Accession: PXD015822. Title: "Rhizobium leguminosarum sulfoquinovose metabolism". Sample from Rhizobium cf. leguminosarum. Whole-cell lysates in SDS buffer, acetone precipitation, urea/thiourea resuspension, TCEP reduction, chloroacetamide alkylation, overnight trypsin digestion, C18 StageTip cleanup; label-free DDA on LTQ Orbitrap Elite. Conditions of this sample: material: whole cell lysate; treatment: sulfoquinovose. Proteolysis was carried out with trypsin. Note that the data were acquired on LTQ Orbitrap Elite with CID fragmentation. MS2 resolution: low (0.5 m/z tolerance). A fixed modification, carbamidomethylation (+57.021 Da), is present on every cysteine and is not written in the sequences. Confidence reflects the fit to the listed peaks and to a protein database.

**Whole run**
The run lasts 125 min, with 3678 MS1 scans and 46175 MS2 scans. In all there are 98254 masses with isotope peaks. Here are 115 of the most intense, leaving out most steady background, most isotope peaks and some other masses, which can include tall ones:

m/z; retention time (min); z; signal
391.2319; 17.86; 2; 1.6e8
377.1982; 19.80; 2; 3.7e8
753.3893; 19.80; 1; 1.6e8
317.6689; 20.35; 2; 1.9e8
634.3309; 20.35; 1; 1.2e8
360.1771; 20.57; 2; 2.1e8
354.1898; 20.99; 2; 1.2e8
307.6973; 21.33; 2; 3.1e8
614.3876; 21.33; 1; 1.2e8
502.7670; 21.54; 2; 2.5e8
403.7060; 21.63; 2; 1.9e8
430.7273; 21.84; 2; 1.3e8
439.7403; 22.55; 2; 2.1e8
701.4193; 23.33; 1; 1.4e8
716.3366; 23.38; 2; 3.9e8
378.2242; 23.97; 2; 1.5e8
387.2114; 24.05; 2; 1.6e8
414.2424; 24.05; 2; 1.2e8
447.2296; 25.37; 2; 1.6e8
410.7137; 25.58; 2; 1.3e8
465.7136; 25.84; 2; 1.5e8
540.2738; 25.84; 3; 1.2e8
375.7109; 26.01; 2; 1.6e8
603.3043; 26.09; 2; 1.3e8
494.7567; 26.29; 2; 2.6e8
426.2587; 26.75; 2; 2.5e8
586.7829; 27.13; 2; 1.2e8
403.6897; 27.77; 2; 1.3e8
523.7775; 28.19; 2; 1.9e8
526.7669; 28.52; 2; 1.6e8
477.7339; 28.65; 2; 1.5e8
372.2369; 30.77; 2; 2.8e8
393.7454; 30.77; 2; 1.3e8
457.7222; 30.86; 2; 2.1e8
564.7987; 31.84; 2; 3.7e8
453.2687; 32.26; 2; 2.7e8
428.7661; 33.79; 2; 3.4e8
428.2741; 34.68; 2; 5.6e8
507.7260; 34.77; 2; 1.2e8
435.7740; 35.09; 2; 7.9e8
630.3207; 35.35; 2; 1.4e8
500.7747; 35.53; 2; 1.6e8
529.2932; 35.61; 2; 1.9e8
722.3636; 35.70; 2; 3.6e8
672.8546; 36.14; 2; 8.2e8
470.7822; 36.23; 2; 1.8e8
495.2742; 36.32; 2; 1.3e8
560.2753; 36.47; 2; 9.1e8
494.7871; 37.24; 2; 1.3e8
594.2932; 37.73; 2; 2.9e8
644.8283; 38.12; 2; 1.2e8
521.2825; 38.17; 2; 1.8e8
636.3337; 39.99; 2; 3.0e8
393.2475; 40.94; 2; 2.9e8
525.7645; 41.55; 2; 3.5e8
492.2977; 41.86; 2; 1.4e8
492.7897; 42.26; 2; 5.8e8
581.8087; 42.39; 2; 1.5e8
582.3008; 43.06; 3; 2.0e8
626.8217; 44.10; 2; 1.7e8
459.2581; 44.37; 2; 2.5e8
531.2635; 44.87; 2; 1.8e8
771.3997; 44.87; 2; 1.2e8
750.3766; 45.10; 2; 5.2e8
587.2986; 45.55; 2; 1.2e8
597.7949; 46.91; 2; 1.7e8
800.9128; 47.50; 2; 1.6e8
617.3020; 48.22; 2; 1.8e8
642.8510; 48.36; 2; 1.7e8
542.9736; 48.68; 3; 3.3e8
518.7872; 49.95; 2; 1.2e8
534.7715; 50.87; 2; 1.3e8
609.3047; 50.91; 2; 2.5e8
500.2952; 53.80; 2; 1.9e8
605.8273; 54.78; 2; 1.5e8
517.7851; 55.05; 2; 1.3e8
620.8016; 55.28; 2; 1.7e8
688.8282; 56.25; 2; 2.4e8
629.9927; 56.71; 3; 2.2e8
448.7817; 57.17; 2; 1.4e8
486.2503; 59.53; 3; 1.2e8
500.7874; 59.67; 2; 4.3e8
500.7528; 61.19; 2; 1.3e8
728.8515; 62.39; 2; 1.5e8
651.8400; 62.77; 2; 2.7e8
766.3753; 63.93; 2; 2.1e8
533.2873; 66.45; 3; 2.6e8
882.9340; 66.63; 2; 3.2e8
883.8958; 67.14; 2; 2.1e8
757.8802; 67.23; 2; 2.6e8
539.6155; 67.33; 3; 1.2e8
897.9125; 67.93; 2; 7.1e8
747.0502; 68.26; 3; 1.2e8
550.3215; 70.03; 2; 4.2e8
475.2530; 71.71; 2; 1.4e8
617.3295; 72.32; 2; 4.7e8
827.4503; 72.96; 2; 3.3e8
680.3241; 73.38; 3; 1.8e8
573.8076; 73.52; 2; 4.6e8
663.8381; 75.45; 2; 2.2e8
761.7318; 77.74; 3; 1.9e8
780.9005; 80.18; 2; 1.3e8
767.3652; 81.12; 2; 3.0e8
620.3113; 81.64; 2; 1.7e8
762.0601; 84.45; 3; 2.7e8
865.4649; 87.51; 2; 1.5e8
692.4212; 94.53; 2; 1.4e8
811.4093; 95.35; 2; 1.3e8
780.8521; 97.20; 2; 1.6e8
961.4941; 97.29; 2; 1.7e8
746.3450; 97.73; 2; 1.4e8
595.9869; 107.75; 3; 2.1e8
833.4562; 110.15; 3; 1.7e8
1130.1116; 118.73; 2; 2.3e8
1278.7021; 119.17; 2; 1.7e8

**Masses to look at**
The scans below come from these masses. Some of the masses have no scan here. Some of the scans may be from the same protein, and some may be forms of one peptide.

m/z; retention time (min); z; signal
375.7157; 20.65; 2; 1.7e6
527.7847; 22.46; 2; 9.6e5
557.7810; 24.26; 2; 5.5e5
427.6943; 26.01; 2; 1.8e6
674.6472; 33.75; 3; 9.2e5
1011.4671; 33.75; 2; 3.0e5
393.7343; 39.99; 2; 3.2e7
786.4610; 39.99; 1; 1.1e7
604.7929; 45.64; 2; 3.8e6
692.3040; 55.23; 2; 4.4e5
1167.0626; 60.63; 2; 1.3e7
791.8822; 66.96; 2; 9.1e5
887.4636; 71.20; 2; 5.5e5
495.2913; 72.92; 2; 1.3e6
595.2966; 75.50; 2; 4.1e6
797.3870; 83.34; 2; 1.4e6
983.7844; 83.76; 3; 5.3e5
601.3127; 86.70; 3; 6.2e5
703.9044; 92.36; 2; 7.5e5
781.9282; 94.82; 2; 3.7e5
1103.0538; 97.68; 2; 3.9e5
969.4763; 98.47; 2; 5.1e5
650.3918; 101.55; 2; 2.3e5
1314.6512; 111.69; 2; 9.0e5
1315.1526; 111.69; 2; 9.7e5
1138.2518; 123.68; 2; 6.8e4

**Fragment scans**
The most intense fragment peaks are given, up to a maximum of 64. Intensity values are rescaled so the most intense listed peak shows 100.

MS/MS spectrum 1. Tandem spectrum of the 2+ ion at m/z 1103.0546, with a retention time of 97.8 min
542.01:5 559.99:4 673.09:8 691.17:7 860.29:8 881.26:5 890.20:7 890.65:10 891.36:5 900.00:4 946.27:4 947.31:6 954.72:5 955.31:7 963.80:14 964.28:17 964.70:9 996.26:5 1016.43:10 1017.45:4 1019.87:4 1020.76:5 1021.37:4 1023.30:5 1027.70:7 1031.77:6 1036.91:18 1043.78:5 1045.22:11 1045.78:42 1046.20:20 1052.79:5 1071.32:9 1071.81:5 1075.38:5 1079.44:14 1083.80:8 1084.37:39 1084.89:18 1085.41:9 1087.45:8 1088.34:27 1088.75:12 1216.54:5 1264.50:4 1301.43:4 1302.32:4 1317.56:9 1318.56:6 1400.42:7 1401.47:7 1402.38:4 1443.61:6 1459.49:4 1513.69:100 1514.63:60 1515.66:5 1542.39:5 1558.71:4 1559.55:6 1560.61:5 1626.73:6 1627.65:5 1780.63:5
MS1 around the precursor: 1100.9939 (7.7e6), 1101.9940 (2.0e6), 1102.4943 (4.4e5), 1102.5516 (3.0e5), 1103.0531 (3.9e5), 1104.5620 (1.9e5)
Peak annotations: 860.29 = y8+, 1016.43 = y10+ +GV, 1087.45 = y11+ +A, 1216.54 = y12+ +E, 1317.56 = y13+ +T, 1513.69 = y15+ +PV, 1626.73 = y16+ +I, 691.17 = b6+, 1443.61 = b14+, 1558.71 = b15+ +D, 559.99 = b5-H2O+, 673.09 = b6-H2O+, 1017.45 = y10+ isotope, 1318.56 = y13+ isotope, 1514.63 = y15+ isotope, 1627.65 = y16+ isotope
Possible sequences:
1) ESMTEIPVTEAGVVDLDALSK via the M+1 peak (favoured, 75%)
Protein: Cysteine desulfurase (HLI17_17620, A0A7Y2R668, Rhizobium laguerreae), if the peptide is right

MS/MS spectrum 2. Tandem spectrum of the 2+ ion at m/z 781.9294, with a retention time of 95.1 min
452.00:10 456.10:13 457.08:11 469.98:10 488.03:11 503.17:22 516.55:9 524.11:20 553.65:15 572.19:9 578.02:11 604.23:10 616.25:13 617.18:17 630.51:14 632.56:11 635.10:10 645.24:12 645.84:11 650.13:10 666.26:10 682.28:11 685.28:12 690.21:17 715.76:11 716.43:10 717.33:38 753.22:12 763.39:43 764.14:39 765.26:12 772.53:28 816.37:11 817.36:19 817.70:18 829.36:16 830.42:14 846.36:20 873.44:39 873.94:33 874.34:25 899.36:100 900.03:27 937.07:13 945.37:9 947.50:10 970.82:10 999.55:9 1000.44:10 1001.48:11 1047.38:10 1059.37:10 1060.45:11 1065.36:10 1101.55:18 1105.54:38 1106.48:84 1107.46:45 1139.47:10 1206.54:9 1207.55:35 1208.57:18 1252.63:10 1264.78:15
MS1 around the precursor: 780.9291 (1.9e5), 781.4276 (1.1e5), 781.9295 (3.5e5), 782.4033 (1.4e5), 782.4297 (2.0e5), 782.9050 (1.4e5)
Peak annotations: 503.17 = y5+, 616.25 = y6+ +I, 717.33 = y7+ +T, 816.37 = y8+ +V, 873.44 = y9+ +G, 1101.55 = y11+ +DI, 690.21 = b6+, 846.36 = b8+ +GV, 947.50 = b9+ +T, 1060.45 = b10+ +I, 829.36 = b8-NH3+
Possible sequences:
1) NLAYDIGVTIGTIGR (secure, 99%)
Protein: Aminotransferase class I and II family protein (DLJ82_0786, A0A2Z4YCZ3, Rhizobium leguminosarum)

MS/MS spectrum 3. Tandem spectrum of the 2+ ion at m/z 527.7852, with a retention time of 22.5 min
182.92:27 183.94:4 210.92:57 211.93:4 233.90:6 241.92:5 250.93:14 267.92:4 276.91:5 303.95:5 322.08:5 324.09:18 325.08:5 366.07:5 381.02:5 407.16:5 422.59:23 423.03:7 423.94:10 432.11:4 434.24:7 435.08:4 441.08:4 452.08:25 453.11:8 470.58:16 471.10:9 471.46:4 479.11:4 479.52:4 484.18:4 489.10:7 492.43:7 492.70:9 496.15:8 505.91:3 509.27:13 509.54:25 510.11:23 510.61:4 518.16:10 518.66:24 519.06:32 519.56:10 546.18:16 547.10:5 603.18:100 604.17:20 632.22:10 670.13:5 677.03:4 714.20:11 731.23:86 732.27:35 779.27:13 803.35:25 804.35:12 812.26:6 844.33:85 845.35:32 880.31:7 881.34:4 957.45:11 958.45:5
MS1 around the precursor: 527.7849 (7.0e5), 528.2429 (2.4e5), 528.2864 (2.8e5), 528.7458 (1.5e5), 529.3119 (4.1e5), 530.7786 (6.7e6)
Peak annotations: 303.95 = y2+ +ER, 432.11 = y3+ +Q, 489.10 = y4+ +G, 546.18 = y5+ +G, 603.18 = y6+ +G, 731.23 = y7+ +Q, 366.07 = y7++, 844.33 = y8+ +I, 422.59 = y8++, 957.45 = y9+ +L, 210.92 = b2+ +PL, 324.09 = b3+ +I, 452.08 = b4+ +Q, 509.27 = b5+ +G, 880.31 = b9+, 471.10 = y4-H2O+, 714.20 = y7-NH3+, 434.24 = b4-H2O+, 182.92 = a2+, 519.06 = parent-H2O++, 453.11 = b4+ isotope, 547.10 = y5+ isotope, 604.17 = y6+ isotope, 732.27 = y7+ isotope, 845.35 = y8+ isotope, 881.34 = b9+ isotope, 958.45 = y9+ isotope
Possible sequences:
1) PLIQGGGQER (secure, 99%)
Protein: Cysteine desulfurase (HLI17_17620, A0A7Y2R668, Rhizobium laguerreae)

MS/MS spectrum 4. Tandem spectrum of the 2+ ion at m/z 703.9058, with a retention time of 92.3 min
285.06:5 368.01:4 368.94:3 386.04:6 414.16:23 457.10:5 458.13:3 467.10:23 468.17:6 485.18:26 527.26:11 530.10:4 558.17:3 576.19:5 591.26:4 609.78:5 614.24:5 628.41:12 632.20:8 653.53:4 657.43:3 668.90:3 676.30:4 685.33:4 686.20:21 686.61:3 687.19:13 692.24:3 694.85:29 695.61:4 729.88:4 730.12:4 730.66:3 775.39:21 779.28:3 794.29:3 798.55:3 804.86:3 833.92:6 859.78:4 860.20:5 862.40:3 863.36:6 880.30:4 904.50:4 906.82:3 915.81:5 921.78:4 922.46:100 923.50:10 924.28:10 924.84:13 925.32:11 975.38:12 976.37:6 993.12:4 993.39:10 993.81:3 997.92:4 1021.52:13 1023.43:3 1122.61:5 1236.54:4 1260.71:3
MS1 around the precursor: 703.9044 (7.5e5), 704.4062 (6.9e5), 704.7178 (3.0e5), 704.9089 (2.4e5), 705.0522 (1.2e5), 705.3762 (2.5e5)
Peak annotations: 414.16 = y4+, 527.26 = y5+ +L, 628.41 = y6+ +T, 775.39 = y7+ +F, 922.46 = y8+ +F, 1021.52 = y9+ +V, 1122.61 = y10+ +T, 1236.54 = y11+ +N, 285.06 = b3+ +VAN, 386.04 = b4+ +T, 485.18 = b5+ +V, 632.20 = b6+ +F, 779.28 = b7+ +F, 880.30 = b8+ +T, 993.39 = b9+ +L, 1260.71 = b12+ +PGL, 904.50 = y8-H2O+, 467.10 = b5-H2O+, 614.24 = b6-H2O+, 862.40 = b8-H2O+, 863.36 = b8-NH3+, 975.38 = b9-H2O+, 457.10 = a5+, 694.85 = parent-H2O++, 923.50 = y8+ isotope
Possible sequences:
1) VANTVFFTLPGLK (secure, 99%)
Protein: Cysteine desulfurase (HLI17_17620, A0A7Y2R668, Rhizobium laguerreae)

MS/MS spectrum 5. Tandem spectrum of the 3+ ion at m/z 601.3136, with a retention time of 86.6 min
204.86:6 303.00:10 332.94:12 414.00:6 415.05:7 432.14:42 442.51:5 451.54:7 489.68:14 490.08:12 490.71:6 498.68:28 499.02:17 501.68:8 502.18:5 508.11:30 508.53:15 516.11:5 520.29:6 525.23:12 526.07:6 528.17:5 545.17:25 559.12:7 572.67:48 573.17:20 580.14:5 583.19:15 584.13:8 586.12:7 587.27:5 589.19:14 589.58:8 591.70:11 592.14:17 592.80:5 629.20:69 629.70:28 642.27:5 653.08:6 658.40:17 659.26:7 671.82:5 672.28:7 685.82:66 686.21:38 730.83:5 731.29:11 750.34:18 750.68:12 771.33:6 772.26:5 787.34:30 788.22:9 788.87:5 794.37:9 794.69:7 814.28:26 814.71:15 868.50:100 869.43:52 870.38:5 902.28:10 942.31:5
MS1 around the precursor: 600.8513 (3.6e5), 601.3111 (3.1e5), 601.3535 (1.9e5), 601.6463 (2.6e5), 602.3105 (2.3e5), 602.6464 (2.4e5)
Peak annotations: 303.00 = y2+ +QR, 432.14 = y3+ +E, 545.17 = y4+ +L, 658.40 = y5+ +L, 787.34 = y6+ +E, 771.33 = b7+, 902.28 = b8+ +M, 508.11 = b9++ +L, 572.67 = b10++ +E, 629.20 = b11++ +L, 685.82 = b12++ +L, 750.34 = b13++ +E, 814.28 = b14++ +Q, 528.17 = y4-NH3+, 659.26 = y5+ isotope, 788.22 = y6+ isotope
Possible sequences:
1) ARPFDPSMLELLEQR (secure, 99%)
Protein: Diguanylate cyclase (A4U53_20390, A0A179BU53, Rhizobium leguminosarum)

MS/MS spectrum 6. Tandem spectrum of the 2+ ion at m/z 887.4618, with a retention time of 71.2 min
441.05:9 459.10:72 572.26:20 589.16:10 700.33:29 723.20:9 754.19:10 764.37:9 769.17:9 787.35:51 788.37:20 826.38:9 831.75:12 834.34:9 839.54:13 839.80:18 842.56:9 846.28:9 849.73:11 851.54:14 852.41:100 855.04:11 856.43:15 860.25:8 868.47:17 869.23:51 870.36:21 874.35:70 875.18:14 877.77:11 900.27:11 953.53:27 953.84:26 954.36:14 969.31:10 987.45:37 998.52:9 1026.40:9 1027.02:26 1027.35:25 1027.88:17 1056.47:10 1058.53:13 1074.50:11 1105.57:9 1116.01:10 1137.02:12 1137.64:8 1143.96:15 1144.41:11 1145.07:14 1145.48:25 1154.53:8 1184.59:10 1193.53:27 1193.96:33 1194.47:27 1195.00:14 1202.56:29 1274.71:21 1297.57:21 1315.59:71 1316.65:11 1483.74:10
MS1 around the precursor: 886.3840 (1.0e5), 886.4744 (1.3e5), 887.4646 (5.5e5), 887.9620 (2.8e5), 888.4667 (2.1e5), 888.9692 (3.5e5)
Peak annotations: 459.10 = y5+, 572.26 = y6+ +L, 700.33 = y8+ +GA, 874.35 = y10+ +SS, 987.45 = y11+ +I, 1058.53 = y12+ +A, 1145.48 = y13+ +S, 1274.71 = y14+ +E, 900.27 = b9+, 1074.50 = b11+ +SS, 1202.56 = b13+ +GA, 1315.59 = b14+ +L, 1483.74 = b16+ +PA, 856.43 = y10-H2O+, 1056.47 = b11-H2O+, 1184.59 = b13-H2O+, 1297.57 = b14-H2O+, 787.35 = y9+ or b8+, 875.18 = y10+ isotope, 1316.65 = b14+ isotope
Possible sequences:
1) LADSIESAISSGALPAGSK (secure, 99%)
Protein: Aminotransferase class I and II family protein (DLJ82_0786, A0A2Z4YCZ3, Rhizobium leguminosarum)

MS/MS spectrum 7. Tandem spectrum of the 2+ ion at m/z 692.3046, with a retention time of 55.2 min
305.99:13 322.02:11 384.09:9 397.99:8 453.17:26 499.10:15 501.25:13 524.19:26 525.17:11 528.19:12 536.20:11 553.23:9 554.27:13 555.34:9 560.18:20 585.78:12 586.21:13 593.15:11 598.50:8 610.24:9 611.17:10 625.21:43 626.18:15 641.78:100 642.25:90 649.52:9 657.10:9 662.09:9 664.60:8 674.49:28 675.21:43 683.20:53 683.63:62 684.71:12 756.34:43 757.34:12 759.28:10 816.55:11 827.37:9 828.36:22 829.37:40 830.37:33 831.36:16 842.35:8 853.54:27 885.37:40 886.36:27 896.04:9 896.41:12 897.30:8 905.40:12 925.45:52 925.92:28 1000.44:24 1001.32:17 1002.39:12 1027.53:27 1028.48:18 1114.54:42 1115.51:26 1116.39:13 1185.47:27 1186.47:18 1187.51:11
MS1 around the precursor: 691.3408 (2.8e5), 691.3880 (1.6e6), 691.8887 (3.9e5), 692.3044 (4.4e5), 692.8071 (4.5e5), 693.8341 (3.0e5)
Peak annotations: 305.99 = y2+ +MR, 453.17 = y3+ +F, 524.19 = y4+ +A, 625.21 = y5+ +T, 756.34 = y6+ +M, 885.37 = y7+ +E, 1000.44 = y8+ +D, 1114.54 = y9+ +N, 1185.47 = y10+ +A, 641.78 = y11++ +P, 384.09 = b4+, 499.10 = b5+ +D, 759.28 = b7+ +EM, 610.24 = b6-H2O+, 611.17 = b6-NH3+, 842.35 = b8-H2O+, 683.63 = parent-H2O++, 525.17 = y4+ isotope, 626.18 = y5+ isotope, 757.34 = y6+ isotope, 886.36 = y7+ isotope, 1001.32 = y8+ isotope, 1115.51 = y9+ isotope, 1186.47 = y10+ isotope
Possible sequences:
1) TPANDEMTAFMR (secure, 99%)
Protein: Zinc metallopeptidase (HLI17_17960, A0A7Y2W6B9, Rhizobium laguerreae)

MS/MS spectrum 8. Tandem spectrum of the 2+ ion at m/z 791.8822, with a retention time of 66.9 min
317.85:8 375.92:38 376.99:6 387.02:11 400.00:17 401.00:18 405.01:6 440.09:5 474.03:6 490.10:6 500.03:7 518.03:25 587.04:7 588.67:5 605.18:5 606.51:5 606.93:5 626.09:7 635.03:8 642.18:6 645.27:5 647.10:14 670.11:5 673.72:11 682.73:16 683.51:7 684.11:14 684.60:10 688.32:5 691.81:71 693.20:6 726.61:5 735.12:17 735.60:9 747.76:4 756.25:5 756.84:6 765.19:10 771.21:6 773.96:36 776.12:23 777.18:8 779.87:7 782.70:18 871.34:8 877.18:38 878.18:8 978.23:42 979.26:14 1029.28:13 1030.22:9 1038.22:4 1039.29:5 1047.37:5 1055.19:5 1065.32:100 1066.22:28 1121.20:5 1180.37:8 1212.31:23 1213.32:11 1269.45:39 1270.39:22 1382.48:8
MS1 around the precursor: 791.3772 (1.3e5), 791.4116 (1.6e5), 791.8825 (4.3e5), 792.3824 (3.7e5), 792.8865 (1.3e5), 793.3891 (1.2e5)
Peak annotations: 647.10 = y5+, 776.12 = y6+ +E, 877.18 = y7+ +T, 978.23 = y8+ +T, 1065.32 = y9+ +S, 1212.31 = y10+ +F, 606.51 = y10++, 1269.45 = y11+ +G, 635.03 = y11++, 1382.48 = y12+ +L, 691.81 = y12++, 735.12 = y13++ +S, 605.18 = b6+, 1180.37 = b11+, 626.09 = y11-H2O++, 682.73 = y12-H2O++, 587.04 = b6-H2O+, 688.32 = b7-H2O+, 490.10 = a5+, 518.03 = y4+ or b5+, 782.70 = parent-H2O++, 777.18 = y6+ isotope, 878.18 = y7+ isotope, 979.26 = y8+ isotope, 1066.22 = y9+ isotope, 1213.32 = y10+ isotope, 1270.39 = y11+ isotope
Possible sequences:
1) ISLGFSTTEEDIDR (secure, 99%)
Protein: Cysteine desulfurase (HLI17_17620, A0A7Y2R668, Rhizobium laguerreae)

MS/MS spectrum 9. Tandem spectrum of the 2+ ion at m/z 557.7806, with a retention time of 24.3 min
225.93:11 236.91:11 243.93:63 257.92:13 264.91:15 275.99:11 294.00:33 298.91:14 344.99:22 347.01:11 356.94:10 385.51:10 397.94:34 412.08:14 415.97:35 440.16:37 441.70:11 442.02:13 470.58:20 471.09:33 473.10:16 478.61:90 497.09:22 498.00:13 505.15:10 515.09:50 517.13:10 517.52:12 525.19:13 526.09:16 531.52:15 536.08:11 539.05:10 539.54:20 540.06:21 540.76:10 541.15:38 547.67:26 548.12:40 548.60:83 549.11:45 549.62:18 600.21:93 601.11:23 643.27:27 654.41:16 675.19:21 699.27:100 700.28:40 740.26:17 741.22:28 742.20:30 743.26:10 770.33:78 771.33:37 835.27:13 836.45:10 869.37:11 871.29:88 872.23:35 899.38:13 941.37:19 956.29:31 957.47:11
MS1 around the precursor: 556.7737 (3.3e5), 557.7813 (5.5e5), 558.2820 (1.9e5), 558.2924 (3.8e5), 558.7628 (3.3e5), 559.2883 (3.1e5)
Peak annotations: 243.93 = y2+ +PK, 440.16 = y4+ +PV, 600.21 = y5+ +C, 699.27 = y6+ +V, 770.33 = y7+ +A, 899.38 = y8+ +E, 956.29 = y9+ +G, 478.61 = y9++, 344.99 = b4+, 415.97 = b5+ +A, 515.09 = b6+ +V, 675.19 = b7+ +C, 871.29 = b9+ +PV, 497.09 = b6-H2O+, 548.60 = parent-H2O++, 601.11 = y5+ isotope, 700.28 = y6+ isotope, 771.33 = y7+ isotope, 872.23 = b9+ isotope, 957.47 = y9+ isotope
Possible sequences:
1) SAGEAVCPVPK (secure, 99%)
Protein: Cysteine desulfurase (HLI17_17620, A0A7Y2R668, Rhizobium laguerreae)

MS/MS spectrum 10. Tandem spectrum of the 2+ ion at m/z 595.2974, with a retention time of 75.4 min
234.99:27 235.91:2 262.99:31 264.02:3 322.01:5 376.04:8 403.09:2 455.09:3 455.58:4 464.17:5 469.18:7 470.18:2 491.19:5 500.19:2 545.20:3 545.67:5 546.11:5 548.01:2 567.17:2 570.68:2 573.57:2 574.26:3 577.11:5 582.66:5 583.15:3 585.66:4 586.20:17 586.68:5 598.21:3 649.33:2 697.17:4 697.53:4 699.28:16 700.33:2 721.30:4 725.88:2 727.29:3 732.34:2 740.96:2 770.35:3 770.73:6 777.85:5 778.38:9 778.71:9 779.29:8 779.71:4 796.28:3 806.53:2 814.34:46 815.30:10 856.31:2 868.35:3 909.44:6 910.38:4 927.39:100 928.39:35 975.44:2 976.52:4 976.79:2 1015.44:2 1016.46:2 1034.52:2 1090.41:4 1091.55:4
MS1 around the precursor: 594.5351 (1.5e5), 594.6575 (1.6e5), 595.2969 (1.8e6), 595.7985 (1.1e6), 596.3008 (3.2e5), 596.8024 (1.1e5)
Peak annotations: 322.01 = y2+ +FR, 469.18 = y3+ +F, 598.21 = y4+ +E, 699.28 = y5+ +T, 814.34 = y6+ +D, 927.39 = y7+ +L, 464.17 = y7++, 1090.41 = y8+ +Y, 545.67 = y8++, 262.99 = b2+ +VY, 376.04 = b3+ +L, 491.19 = b4+ +D, 721.30 = b6+ +TE, 868.35 = b7+ +F, 1015.44 = b8+ +F, 796.28 = y6-H2O+, 909.44 = y7-H2O+, 574.26 = b5-H2O+, 234.99 = a2+, 586.20 = parent-H2O++, 470.18 = y3+ isotope, 700.33 = y5+ isotope, 815.30 = y6+ isotope, 928.39 = y7+ isotope, 1016.46 = b8+ isotope
Possible sequences:
1) VYLDTEFFR (secure, 99%)
Protein: Zinc metallopeptidase (HLI17_17960, A0A7Y2W6B9, Rhizobium laguerreae)

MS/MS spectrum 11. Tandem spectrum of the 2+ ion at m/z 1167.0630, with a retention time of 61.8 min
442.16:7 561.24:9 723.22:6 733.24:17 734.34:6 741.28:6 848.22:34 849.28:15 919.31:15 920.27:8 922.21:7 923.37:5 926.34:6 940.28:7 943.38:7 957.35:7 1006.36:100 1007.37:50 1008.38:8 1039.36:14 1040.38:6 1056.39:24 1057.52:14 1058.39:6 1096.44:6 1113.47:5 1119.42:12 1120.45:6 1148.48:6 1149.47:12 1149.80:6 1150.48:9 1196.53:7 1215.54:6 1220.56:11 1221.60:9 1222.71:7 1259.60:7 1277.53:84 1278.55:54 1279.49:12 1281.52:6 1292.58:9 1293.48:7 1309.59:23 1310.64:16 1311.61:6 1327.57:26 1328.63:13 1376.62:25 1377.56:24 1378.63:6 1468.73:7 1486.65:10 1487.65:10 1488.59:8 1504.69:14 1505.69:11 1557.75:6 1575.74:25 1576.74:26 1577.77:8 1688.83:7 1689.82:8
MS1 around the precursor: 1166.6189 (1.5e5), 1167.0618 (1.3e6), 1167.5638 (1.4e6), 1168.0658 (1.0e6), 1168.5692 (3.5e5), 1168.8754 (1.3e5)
Peak annotations: -
Possible sequences: no reliable match

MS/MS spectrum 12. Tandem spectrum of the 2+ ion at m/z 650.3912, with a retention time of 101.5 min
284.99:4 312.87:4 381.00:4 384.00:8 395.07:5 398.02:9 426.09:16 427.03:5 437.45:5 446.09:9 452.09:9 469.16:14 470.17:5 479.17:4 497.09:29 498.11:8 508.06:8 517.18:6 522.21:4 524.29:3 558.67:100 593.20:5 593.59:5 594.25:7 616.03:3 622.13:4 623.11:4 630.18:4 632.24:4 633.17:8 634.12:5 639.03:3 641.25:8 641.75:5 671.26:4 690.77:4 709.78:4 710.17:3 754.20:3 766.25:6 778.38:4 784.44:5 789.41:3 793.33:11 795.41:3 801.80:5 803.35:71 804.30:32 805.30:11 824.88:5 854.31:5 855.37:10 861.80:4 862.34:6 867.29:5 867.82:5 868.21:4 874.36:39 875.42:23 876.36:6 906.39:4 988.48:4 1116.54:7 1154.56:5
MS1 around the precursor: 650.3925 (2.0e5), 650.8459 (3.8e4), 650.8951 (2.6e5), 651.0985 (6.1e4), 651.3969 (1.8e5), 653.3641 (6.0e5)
Peak annotations: 522.21 = y4+, 593.20 = y5+ +A, 803.35 = y7+ +PL, 874.36 = y8+ +A, 558.67 = y11++ +AGL, 426.09 = b5+, 497.09 = b6+ +A, 594.25 = b7+ +P, 778.38 = b9+ +LA, 479.17 = b6-H2O+, 284.99 = a4+, 398.02 = a5+, 469.16 = a6+, 427.03 = b5+ isotope, 498.11 = b6+ isotope, 804.30 = y7+ isotope, 875.42 = y8+ isotope
Possible sequences:
1) LAAGLAPLASLFR (secure, 99%)
Protein: Uncharacterized protein YjiS (DUF1127 family) (GGE16_000596, A0AAE2SU63, Rhizobium leguminosarum)

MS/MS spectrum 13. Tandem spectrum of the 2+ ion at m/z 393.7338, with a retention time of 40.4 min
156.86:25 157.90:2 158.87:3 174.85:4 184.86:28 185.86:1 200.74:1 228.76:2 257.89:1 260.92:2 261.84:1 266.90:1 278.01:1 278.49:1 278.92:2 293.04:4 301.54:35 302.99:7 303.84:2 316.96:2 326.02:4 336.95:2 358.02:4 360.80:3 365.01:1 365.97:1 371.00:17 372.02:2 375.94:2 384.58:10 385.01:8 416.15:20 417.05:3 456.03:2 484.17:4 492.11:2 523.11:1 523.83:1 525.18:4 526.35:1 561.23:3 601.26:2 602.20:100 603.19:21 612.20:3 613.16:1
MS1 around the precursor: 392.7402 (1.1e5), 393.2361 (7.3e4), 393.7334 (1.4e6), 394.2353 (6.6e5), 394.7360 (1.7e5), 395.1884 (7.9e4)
Peak annotations: 174.85 = y1+ +R, 302.99 = y3+ +AG, 416.15 = y4+ +L, 602.20 = y5+ +W, 301.54 = y5++, 184.86 = b2+ +LA, 371.00 = b3+ +W, 484.17 = b4+ +L, 612.20 = b6+ +AG, 156.86 = y1-H2O+ or a2+, 384.58 = parent-H2O++, 158.87 = immonium W, 372.02 = b3+ isotope, 417.05 = y4+ isotope, 603.19 = y5+ isotope, 613.16 = b6+ isotope
Possible sequences:
1) LAWLAGR (probable, 90%)
Protein: Glutathione S-transferase (GGE66_001938, A0A7W9ZR80, Rhizobium leguminosarum)

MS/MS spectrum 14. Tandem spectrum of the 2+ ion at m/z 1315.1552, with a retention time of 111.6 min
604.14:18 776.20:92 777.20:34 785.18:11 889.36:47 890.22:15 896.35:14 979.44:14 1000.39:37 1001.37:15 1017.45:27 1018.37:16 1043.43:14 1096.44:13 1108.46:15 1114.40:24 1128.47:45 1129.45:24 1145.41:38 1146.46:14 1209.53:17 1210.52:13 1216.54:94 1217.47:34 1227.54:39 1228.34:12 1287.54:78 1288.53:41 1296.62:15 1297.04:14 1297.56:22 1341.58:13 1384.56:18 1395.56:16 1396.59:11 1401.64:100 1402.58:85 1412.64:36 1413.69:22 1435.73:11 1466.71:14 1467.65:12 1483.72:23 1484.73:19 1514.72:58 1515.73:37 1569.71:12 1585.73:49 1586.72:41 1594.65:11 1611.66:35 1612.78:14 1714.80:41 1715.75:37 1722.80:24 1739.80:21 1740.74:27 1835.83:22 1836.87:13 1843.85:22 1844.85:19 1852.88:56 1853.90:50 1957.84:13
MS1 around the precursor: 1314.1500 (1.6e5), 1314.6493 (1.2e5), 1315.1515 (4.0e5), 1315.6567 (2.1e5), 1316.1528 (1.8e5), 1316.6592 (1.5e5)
Peak annotations: 604.14 = y5+, 776.20 = y7+ +GD, 889.36 = y8+ +I, 1017.45 = y9+ +Q, 1145.41 = y10+ +Q, 1216.54 = y11+ +A, 1287.54 = y12+ +A, 1401.64 = y13+ +N, 1514.72 = y14+ +L, 1585.73 = y15+ +A, 1714.80 = y16+ +E, 1843.85 = y17+ +E, 979.44 = y18++ +L, 1108.46 = y21++ +SGD, 1043.43 = b10+, 1114.40 = b11+ +A, 1227.54 = b12+ +L, 1341.58 = b13+ +N, 1412.64 = b14+ +A, 1483.72 = b15+ +A, 1611.66 = b16+ +Q, 1739.80 = b17+ +Q, 1852.88 = b18+ +I, 1000.39 = y9-NH3+, 1128.47 = y10-NH3+, 1384.56 = y13-NH3+, 896.35 = b9-H2O+, 1096.44 = b11-H2O+, 1209.53 = b12-H2O+, 1395.56 = b14-NH3+, 1466.71 = b15-NH3+, 1594.65 = b16-NH3+, 1722.80 = b17-NH3+, 1835.83 = b18-NH3+, 777.20 = y7+ isotope, 890.22 = y8+ isotope, 1001.37 = y9-NH3+ isotope, 1018.37 = y9+ isotope, 1129.45 = y10-NH3+ isotope, 1146.46 = y10+ isotope, 1210.52 = b12-H2O+ isotope, 1217.47 = y11+ isotope, 1228.34 = b12+ isotope, 1288.53 = y12+ isotope, 1396.59 = b14-NH3+ isotope, 1402.58 = y13+ isotope, 1413.69 = b14+ isotope, 1467.65 = b15-NH3+ isotope, 1484.73 = b15+ isotope, 1515.73 = y14+ isotope, 1586.72 = y15+ isotope, 1612.78 = b16+ isotope, 1715.75 = y16+ isotope, 1740.74 = b17+ isotope, 1836.87 = b18-NH3+ isotope, 1844.85 = y17+ isotope, 1853.90 = b18+ isotope
Possible sequences:
1) GLLESGDLEEALNAAQQIGDDTLQK via the M+1 peak (favoured, 80%)
2) GLLESGDLEEALN[Deamidated]AAQQIGDDTLQK (outside chance, 15%)
The extra dalton could be deamidation or an isotope peak.
Protein: Zinc metallopeptidase (HLI17_17960, A0A7Y2W6B9, Rhizobium laguerreae)

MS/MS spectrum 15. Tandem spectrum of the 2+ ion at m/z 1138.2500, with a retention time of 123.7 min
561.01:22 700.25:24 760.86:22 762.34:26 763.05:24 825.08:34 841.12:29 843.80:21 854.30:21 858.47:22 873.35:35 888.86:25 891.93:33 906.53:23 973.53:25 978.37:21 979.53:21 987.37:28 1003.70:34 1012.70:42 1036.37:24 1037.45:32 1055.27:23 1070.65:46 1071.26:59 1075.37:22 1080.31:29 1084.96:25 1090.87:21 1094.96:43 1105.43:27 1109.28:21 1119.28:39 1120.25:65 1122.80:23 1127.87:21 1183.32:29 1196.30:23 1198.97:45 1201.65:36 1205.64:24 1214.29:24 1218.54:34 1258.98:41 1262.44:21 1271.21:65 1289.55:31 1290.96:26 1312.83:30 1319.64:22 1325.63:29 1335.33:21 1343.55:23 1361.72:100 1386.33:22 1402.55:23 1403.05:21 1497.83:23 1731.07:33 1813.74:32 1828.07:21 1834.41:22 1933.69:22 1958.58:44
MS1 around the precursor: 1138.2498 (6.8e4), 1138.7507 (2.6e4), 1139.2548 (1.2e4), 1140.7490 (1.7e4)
Peak annotations: -
Possible sequences: none found

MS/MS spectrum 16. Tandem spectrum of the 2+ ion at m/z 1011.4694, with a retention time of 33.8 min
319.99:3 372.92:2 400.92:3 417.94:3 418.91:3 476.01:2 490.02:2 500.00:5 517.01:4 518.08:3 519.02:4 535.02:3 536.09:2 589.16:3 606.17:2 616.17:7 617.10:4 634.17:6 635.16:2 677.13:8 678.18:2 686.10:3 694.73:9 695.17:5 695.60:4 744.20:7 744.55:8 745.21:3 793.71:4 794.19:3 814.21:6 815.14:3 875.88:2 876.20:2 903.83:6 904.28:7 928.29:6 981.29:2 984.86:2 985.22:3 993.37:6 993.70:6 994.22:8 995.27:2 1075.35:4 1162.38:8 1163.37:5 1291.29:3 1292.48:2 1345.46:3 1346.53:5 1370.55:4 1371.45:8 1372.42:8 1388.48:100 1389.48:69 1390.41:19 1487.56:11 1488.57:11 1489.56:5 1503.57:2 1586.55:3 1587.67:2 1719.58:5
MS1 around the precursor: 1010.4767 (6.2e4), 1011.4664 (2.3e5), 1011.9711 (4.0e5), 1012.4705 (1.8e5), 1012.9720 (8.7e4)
Peak annotations: 519.02 = y4+, 677.13 = y6+ +GT, 814.21 = y7+ +H, 928.29 = y8+ +N, 1075.35 = y9+ +F, 1162.38 = y10+ +S, 1388.48 = y12+ +PE, 694.73 = y12++, 1487.56 = y13+ +V, 744.55 = y13++, 1586.55 = y14+ +V, 793.71 = y14++, 903.83 = y16++ +GY, 535.02 = b5+, 634.17 = b6+ +V, 1345.46 = b12+, 1503.57 = b14+ +GT, 1719.58 = b16+ +SE, 1370.55 = y12-H2O+, 1371.45 = y12-NH3+, 418.91 = b4-NH3+, 517.01 = b5-H2O+, 616.17 = b6-H2O+, 606.17 = a6+, 635.16 = b6+ isotope, 678.18 = y6+ isotope, 815.14 = y7+ isotope, 1163.37 = y10+ isotope, 1372.42 = y12-NH3+ isotope, 1389.48 = y12+ isotope, 1488.57 = y13+ isotope, 1587.67 = y14+ isotope
Possible sequences:
1) SQGYVVPESFNHGTSEQR (secure, 99%)
Protein: Zinc metallopeptidase (HLI17_17960, A0A7Y2W6B9, Rhizobium laguerreae)

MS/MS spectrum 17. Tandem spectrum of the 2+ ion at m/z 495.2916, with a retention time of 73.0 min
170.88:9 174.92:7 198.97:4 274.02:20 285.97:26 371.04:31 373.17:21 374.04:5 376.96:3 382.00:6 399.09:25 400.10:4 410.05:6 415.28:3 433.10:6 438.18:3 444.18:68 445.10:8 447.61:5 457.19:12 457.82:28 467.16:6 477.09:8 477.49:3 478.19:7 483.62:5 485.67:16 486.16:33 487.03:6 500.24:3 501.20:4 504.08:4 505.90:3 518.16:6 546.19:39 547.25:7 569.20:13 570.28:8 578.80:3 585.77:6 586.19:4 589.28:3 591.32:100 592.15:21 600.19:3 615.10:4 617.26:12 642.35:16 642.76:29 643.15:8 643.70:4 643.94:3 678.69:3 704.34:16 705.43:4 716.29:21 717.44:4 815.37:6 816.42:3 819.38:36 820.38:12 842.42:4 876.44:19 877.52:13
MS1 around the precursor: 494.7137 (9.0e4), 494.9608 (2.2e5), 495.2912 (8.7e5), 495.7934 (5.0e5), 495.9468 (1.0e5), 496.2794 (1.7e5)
Peak annotations: 274.02 = y2+ +VR, 373.17 = y3+ +V, 444.18 = y4+ +A, 591.32 = y5+ +F, 704.34 = y6+ +L, 819.38 = y7+ +D, 876.44 = y8+ +G, 170.88 = b2+ +IG, 285.97 = b3+ +D, 399.09 = b4+ +L, 546.19 = b5+ +F, 617.26 = b6+ +A, 716.29 = b7+ +V, 815.37 = b8+ +V, 518.16 = a5+, 589.28 = a6+, 486.16 = parent-H2O++, 374.04 = y3+ isotope, 400.10 = b4+ isotope, 445.10 = y4+ isotope, 547.25 = b5+ isotope, 592.15 = y5+ isotope, 705.43 = y6+ isotope, 717.44 = b7+ isotope, 816.42 = b8+ isotope, 820.38 = y7+ isotope, 877.52 = y8+ isotope
Possible sequences:
1) IGDLFAVVR (secure, 99%)
Protein: Diguanylate cyclase (A4U53_20390, A0A179BU53, Rhizobium leguminosarum)

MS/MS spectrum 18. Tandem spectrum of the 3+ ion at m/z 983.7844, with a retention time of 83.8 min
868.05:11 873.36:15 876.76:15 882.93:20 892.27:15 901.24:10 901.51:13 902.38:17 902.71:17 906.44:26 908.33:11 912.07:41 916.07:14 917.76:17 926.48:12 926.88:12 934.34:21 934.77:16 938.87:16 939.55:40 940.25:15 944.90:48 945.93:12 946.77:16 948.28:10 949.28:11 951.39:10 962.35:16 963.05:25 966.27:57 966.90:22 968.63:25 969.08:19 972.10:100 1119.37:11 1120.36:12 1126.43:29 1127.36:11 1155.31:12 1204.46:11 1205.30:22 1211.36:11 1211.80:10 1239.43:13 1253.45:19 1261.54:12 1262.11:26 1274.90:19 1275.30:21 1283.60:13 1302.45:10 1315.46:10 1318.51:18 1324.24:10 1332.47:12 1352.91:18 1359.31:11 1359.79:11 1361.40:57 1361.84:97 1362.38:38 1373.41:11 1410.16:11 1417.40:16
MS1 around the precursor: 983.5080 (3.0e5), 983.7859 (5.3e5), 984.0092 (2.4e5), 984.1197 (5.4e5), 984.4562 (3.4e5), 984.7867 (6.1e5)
Peak annotations: 906.44 = y7+, 912.07 = y27+++, 1417.40 = y28++ +V
Possible sequences:
1) LVLFSGSTASACGSASAATGPFYCPSDHK via the M+3 peak (outside chance, 25%)
Protein: Zinc metallopeptidase (HLI17_17960, A0A7Y2W6B9, Rhizobium laguerreae), if the peptide is right

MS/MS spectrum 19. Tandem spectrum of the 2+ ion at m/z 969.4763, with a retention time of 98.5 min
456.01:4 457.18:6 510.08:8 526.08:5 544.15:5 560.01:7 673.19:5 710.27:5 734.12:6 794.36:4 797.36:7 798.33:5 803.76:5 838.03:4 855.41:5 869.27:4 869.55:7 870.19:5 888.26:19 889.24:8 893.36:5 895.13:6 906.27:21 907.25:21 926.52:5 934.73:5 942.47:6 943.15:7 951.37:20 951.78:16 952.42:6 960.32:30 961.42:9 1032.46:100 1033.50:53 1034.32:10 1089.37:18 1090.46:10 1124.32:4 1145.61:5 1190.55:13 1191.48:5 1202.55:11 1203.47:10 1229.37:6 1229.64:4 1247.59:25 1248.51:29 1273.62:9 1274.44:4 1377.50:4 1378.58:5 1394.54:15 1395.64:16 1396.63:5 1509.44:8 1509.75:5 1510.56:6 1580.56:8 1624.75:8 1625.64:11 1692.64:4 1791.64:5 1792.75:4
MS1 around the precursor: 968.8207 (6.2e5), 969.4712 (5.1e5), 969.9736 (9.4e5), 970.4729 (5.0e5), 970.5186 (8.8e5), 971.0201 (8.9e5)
Peak annotations: 510.08 = y4+, 710.27 = y6+ +SL, 797.36 = y7+ +S, 1089.37 = y9+ +EY, 1190.55 = y10+ +T, 1247.59 = y11+ +G, 1394.54 = y12+ +F, 1509.44 = y13+ +D, 1624.75 = y14+ +D, 869.55 = y15++ +L, 544.15 = b5+, 1791.64 = b16+, 942.47 = y8-H2O+, 1229.37 = y11-H2O+, 1377.50 = y12-NH3+, 526.08 = b5-H2O+, 673.19 = b6-H2O+, 1090.46 = y9+ isotope, 1191.48 = y10+ isotope, 1792.75 = b16+ isotope
Possible sequences:
1) ISLDDFGTEYSSLSYLK (probable, 90%)
Protein: Diguanylate cyclase (A4U53_20390, A0A179BU53, Rhizobium leguminosarum)

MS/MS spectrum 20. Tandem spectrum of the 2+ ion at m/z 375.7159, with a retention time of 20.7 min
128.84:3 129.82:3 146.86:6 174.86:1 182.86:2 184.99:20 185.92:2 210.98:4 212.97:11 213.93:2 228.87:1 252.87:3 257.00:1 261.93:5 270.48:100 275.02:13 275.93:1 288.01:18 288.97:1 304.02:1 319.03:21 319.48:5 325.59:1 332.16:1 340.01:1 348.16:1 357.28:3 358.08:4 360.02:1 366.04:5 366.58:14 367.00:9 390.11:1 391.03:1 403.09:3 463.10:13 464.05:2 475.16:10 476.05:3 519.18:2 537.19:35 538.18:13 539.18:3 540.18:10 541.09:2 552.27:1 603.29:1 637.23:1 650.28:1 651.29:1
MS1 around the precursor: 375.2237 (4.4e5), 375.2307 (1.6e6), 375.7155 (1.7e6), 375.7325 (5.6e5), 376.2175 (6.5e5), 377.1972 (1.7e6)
Peak annotations: -
Possible sequences: no peptide assigned

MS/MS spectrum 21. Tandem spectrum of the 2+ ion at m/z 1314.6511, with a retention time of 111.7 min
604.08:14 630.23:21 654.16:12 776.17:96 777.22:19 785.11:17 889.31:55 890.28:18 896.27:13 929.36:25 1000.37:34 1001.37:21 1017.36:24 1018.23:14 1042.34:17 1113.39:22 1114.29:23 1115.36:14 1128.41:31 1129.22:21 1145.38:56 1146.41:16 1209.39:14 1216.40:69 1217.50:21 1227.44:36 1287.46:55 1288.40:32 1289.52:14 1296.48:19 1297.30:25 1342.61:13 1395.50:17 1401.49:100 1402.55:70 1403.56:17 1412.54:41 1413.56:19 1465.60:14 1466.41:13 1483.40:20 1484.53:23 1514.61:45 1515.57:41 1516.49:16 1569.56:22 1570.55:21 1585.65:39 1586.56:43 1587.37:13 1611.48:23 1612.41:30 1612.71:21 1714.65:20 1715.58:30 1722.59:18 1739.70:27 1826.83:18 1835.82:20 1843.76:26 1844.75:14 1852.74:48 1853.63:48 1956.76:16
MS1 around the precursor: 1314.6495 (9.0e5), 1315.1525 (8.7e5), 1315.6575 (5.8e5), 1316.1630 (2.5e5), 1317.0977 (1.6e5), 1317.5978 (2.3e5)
Peak annotations: 604.08 = y5+, 776.17 = y7+ +GD, 889.31 = y8+ +I, 1017.36 = y9+ +Q, 1145.38 = y10+ +Q, 1216.40 = y11+ +A, 1287.46 = y12+ +A, 1401.49 = y13+ +N, 1514.61 = y14+ +L, 1585.65 = y15+ +A, 1714.65 = y16+ +E, 1843.76 = y17+ +E, 1956.76 = y18+ +L, 785.11 = b8+, 1114.29 = b11+ +EEA, 1227.44 = b12+ +L, 1412.54 = b14+ +NA, 1611.48 = b16+ +AQ, 1739.70 = b17+ +Q, 1852.74 = b18+ +I, 1000.37 = y9-NH3+, 1128.41 = y10-NH3+, 654.16 = b7-H2O+, 896.27 = b9-H2O+, 1209.39 = b12-H2O+, 1395.50 = b14-NH3+, 1465.60 = b15-H2O+, 1722.59 = b17-NH3+, 1835.82 = b18-NH3+, 777.22 = y7+ isotope, 890.28 = y8+ isotope, 1001.37 = y9-NH3+ isotope, 1018.23 = y9+ isotope, 1115.36 = b11+ isotope, 1129.22 = y10-NH3+ isotope, 1146.41 = y10+ isotope, 1217.50 = y11+ isotope, 1288.40 = y12+ isotope, 1402.55 = y13+ isotope, 1413.56 = b14+ isotope, 1466.41 = b15-H2O+ isotope, 1515.57 = y14+ isotope, 1586.56 = y15+ isotope, 1844.75 = y17+ isotope, 1853.63 = b18+ isotope
Possible sequences:
1) GLLESGDLEEALNAAQQIGDDTLQK (secure, 99%)
Protein: Zinc metallopeptidase (HLI17_17960, A0A7Y2W6B9, Rhizobium laguerreae)

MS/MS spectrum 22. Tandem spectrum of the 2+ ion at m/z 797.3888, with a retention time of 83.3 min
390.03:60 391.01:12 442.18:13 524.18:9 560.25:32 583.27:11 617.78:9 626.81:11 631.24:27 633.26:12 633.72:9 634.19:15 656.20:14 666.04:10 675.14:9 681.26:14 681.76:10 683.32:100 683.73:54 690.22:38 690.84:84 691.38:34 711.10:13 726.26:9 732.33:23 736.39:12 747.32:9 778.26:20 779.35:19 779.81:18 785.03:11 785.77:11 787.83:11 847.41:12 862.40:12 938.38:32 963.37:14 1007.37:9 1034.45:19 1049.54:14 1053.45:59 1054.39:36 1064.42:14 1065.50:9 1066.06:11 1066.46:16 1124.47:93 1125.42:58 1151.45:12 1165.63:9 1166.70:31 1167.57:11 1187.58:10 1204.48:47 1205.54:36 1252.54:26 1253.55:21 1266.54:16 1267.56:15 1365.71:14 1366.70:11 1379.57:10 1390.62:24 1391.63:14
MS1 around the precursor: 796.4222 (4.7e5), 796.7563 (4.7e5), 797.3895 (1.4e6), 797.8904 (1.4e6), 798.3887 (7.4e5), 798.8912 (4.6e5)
Peak annotations: 560.25 = y5+, 631.24 = y6+ +A, 778.26 = y7+ +F, 938.38 = y8+ +C, 1053.45 = y9+ +D, 1124.47 = y10+ +A, 1252.54 = y11+ +Q, 626.81 = y11++, 1365.71 = y12+ +L, 683.32 = y12++, 656.20 = b6+, 963.37 = b8+ +CF, 1034.45 = b9+ +A, 1204.48 = b11+ +GI, 1390.62 = b12+ +W, 524.18 = b5-NH3+, 1187.58 = b11-NH3+, 442.18 = a4+, 390.03 = y3+ or y7++, 1054.39 = y9+ isotope, 1125.42 = y10+ isotope, 1205.54 = b11+ isotope, 1253.55 = y11+ isotope, 1366.70 = y12+ isotope, 1391.63 = b12+ isotope
Possible sequences:
1) VELQADCFAGIWGK (secure, 99%)
Protein: Zinc metallopeptidase (HLI17_17960, A0A7Y2W6B9, Rhizobium laguerreae)

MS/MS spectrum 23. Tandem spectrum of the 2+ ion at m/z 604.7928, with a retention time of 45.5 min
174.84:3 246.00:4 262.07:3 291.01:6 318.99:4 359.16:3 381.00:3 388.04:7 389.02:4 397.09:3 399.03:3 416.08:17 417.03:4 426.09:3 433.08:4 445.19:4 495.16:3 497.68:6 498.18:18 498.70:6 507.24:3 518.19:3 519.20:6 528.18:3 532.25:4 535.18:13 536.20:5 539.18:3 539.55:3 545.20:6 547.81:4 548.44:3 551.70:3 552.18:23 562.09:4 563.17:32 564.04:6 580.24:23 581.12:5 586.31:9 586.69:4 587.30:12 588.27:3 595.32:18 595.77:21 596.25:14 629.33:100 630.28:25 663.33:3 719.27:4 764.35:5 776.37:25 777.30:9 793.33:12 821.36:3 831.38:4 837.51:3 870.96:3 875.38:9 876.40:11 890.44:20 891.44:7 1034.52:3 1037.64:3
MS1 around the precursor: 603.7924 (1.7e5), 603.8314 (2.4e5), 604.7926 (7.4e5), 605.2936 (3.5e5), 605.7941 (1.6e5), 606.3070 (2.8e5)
Peak annotations: 445.19 = y5+, 532.25 = y6+ +S, 629.33 = y7+ +P, 776.37 = y8+ +F, 890.44 = y9+ +N, 1037.64 = y10+ +F, 547.81 = y11++ +G, 433.08 = b5+, 580.24 = b6+ +F, 764.35 = b8+ +PS, 821.36 = b9+ +G, 1034.52 = b12+ +GGV, 416.08 = b5-NH3+, 563.17 = b6-NH3+, 793.33 = a9+, 595.77 = parent-H2O++, 417.03 = b5-NH3+ isotope, 564.04 = b6-NH3+ isotope, 581.12 = b6+ isotope, 630.28 = y7+ isotope, 777.30 = y8+ isotope, 891.44 = y9+ isotope
Possible sequences:
1) GGGFNFPSGGGVR (secure, 99%)
Protein: Zinc metallopeptidase (HLI17_17960, A0A7Y2W6B9, Rhizobium laguerreae)

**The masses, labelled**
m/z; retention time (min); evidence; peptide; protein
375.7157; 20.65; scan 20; no label; -
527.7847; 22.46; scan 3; PLIQGGGQER; Cysteine desulfurase (A0A7Y2R668)
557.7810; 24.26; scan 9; SAGEAVCPVPK; Cysteine desulfurase (A0A7Y2R668)
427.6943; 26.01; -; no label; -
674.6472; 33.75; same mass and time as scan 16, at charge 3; SQGYVVPESFNHGTSEQR; Zinc metallopeptidase (A0A7Y2W6B9)
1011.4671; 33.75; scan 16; SQGYVVPESFNHGTSEQR; Zinc metallopeptidase (A0A7Y2W6B9)
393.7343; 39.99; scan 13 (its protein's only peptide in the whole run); LAWLAGR; Glutathione S-transferase (A0A7W9ZR80) (rests on one peptide)
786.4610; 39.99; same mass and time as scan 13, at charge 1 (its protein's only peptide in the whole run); LAWLAGR; Glutathione S-transferase (A0A7W9ZR80) (rests on one peptide)
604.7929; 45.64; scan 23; GGGFNFPSGGGVR; Zinc metallopeptidase (A0A7Y2W6B9)
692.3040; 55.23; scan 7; TPANDEMTAFMR; Zinc metallopeptidase (A0A7Y2W6B9)
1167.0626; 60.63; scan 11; no label; -
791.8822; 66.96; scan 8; ISLGFSTTEEDIDR; Cysteine desulfurase (A0A7Y2R668)
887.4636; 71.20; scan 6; LADSIESAISSGALPAGSK; Aminotransferase class I and II family protein (A0A2Z4YCZ3)
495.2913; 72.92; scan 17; IGDLFAVVR; Diguanylate cyclase (A0A179BU53)
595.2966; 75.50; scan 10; VYLDTEFFR; Zinc metallopeptidase (A0A7Y2W6B9)
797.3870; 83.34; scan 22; VELQADCFAGIWGK; Zinc metallopeptidase (A0A7Y2W6B9)
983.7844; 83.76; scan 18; LVLFSGSTASACGSASAATGPFYCPSDHK via the M+3 peak (only a guess); Zinc metallopeptidase (A0A7Y2W6B9), if the peptide is right
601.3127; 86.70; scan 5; ARPFDPSMLELLEQR; Diguanylate cyclase (A0A179BU53)
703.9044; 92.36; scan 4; VANTVFFTLPGLK; Cysteine desulfurase (A0A7Y2R668)
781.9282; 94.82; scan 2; NLAYDIGVTIGTIGR; Aminotransferase class I and II family protein (A0A2Z4YCZ3)
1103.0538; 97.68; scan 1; ESMTEIPVTEAGVVDLDALSK via the M+1 peak (uncertain); Cysteine desulfurase (A0A7Y2R668), if the peptide is right
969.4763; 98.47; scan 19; ISLDDFGTEYSSLSYLK; Diguanylate cyclase (A0A179BU53)
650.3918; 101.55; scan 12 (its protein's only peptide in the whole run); LAAGLAPLASLFR; Uncharacterized protein YjiS (DUF1127 family) (A0AAE2SU63) (rests on one peptide)
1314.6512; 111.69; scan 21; GLLESGDLEEALNAAQQIGDDTLQK; Zinc metallopeptidase (A0A7Y2W6B9)
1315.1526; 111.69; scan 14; GLLESGDLEEALNAAQQIGDDTLQK via the M+1 peak (uncertain); Zinc metallopeptidase (A0A7Y2W6B9)
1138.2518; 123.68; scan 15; no label; -

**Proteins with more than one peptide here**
- Scans 2 and 6: 2 peptides of Aminotransferase class I and II family protein (DLJ82_0786, A0A2Z4YCZ3, Rhizobium leguminosarum). These scans cover residues 40-58 and 64-78 of its 493 residues.
- Scans 3, 4, 8 and 9: 4 peptides of Cysteine desulfurase (HLI17_17620, A0A7Y2R668, Rhizobium laguerreae). These scans cover residues 228-237, 298-310, 356-369 and 383-393 of its 405 residues. Scan 1 may belong here too.
- Scans 5, 17 and 19: 3 peptides of Diguanylate cyclase (A4U53_20390, A0A179BU53, Rhizobium leguminosarum). These scans cover residues 98-106, 280-294 and 441-457 of its 551 residues.
- Scans 7, 10, 14, 16, 21, 22 and 23: 6 peptides of Zinc metallopeptidase (HLI17_17960, A0A7Y2W6B9, Rhizobium laguerreae). These scans cover residues 27-39, 92-103, 158-166, 221-234, 240-264 and 266-283 of its 306 residues. Scan 18 may belong here too.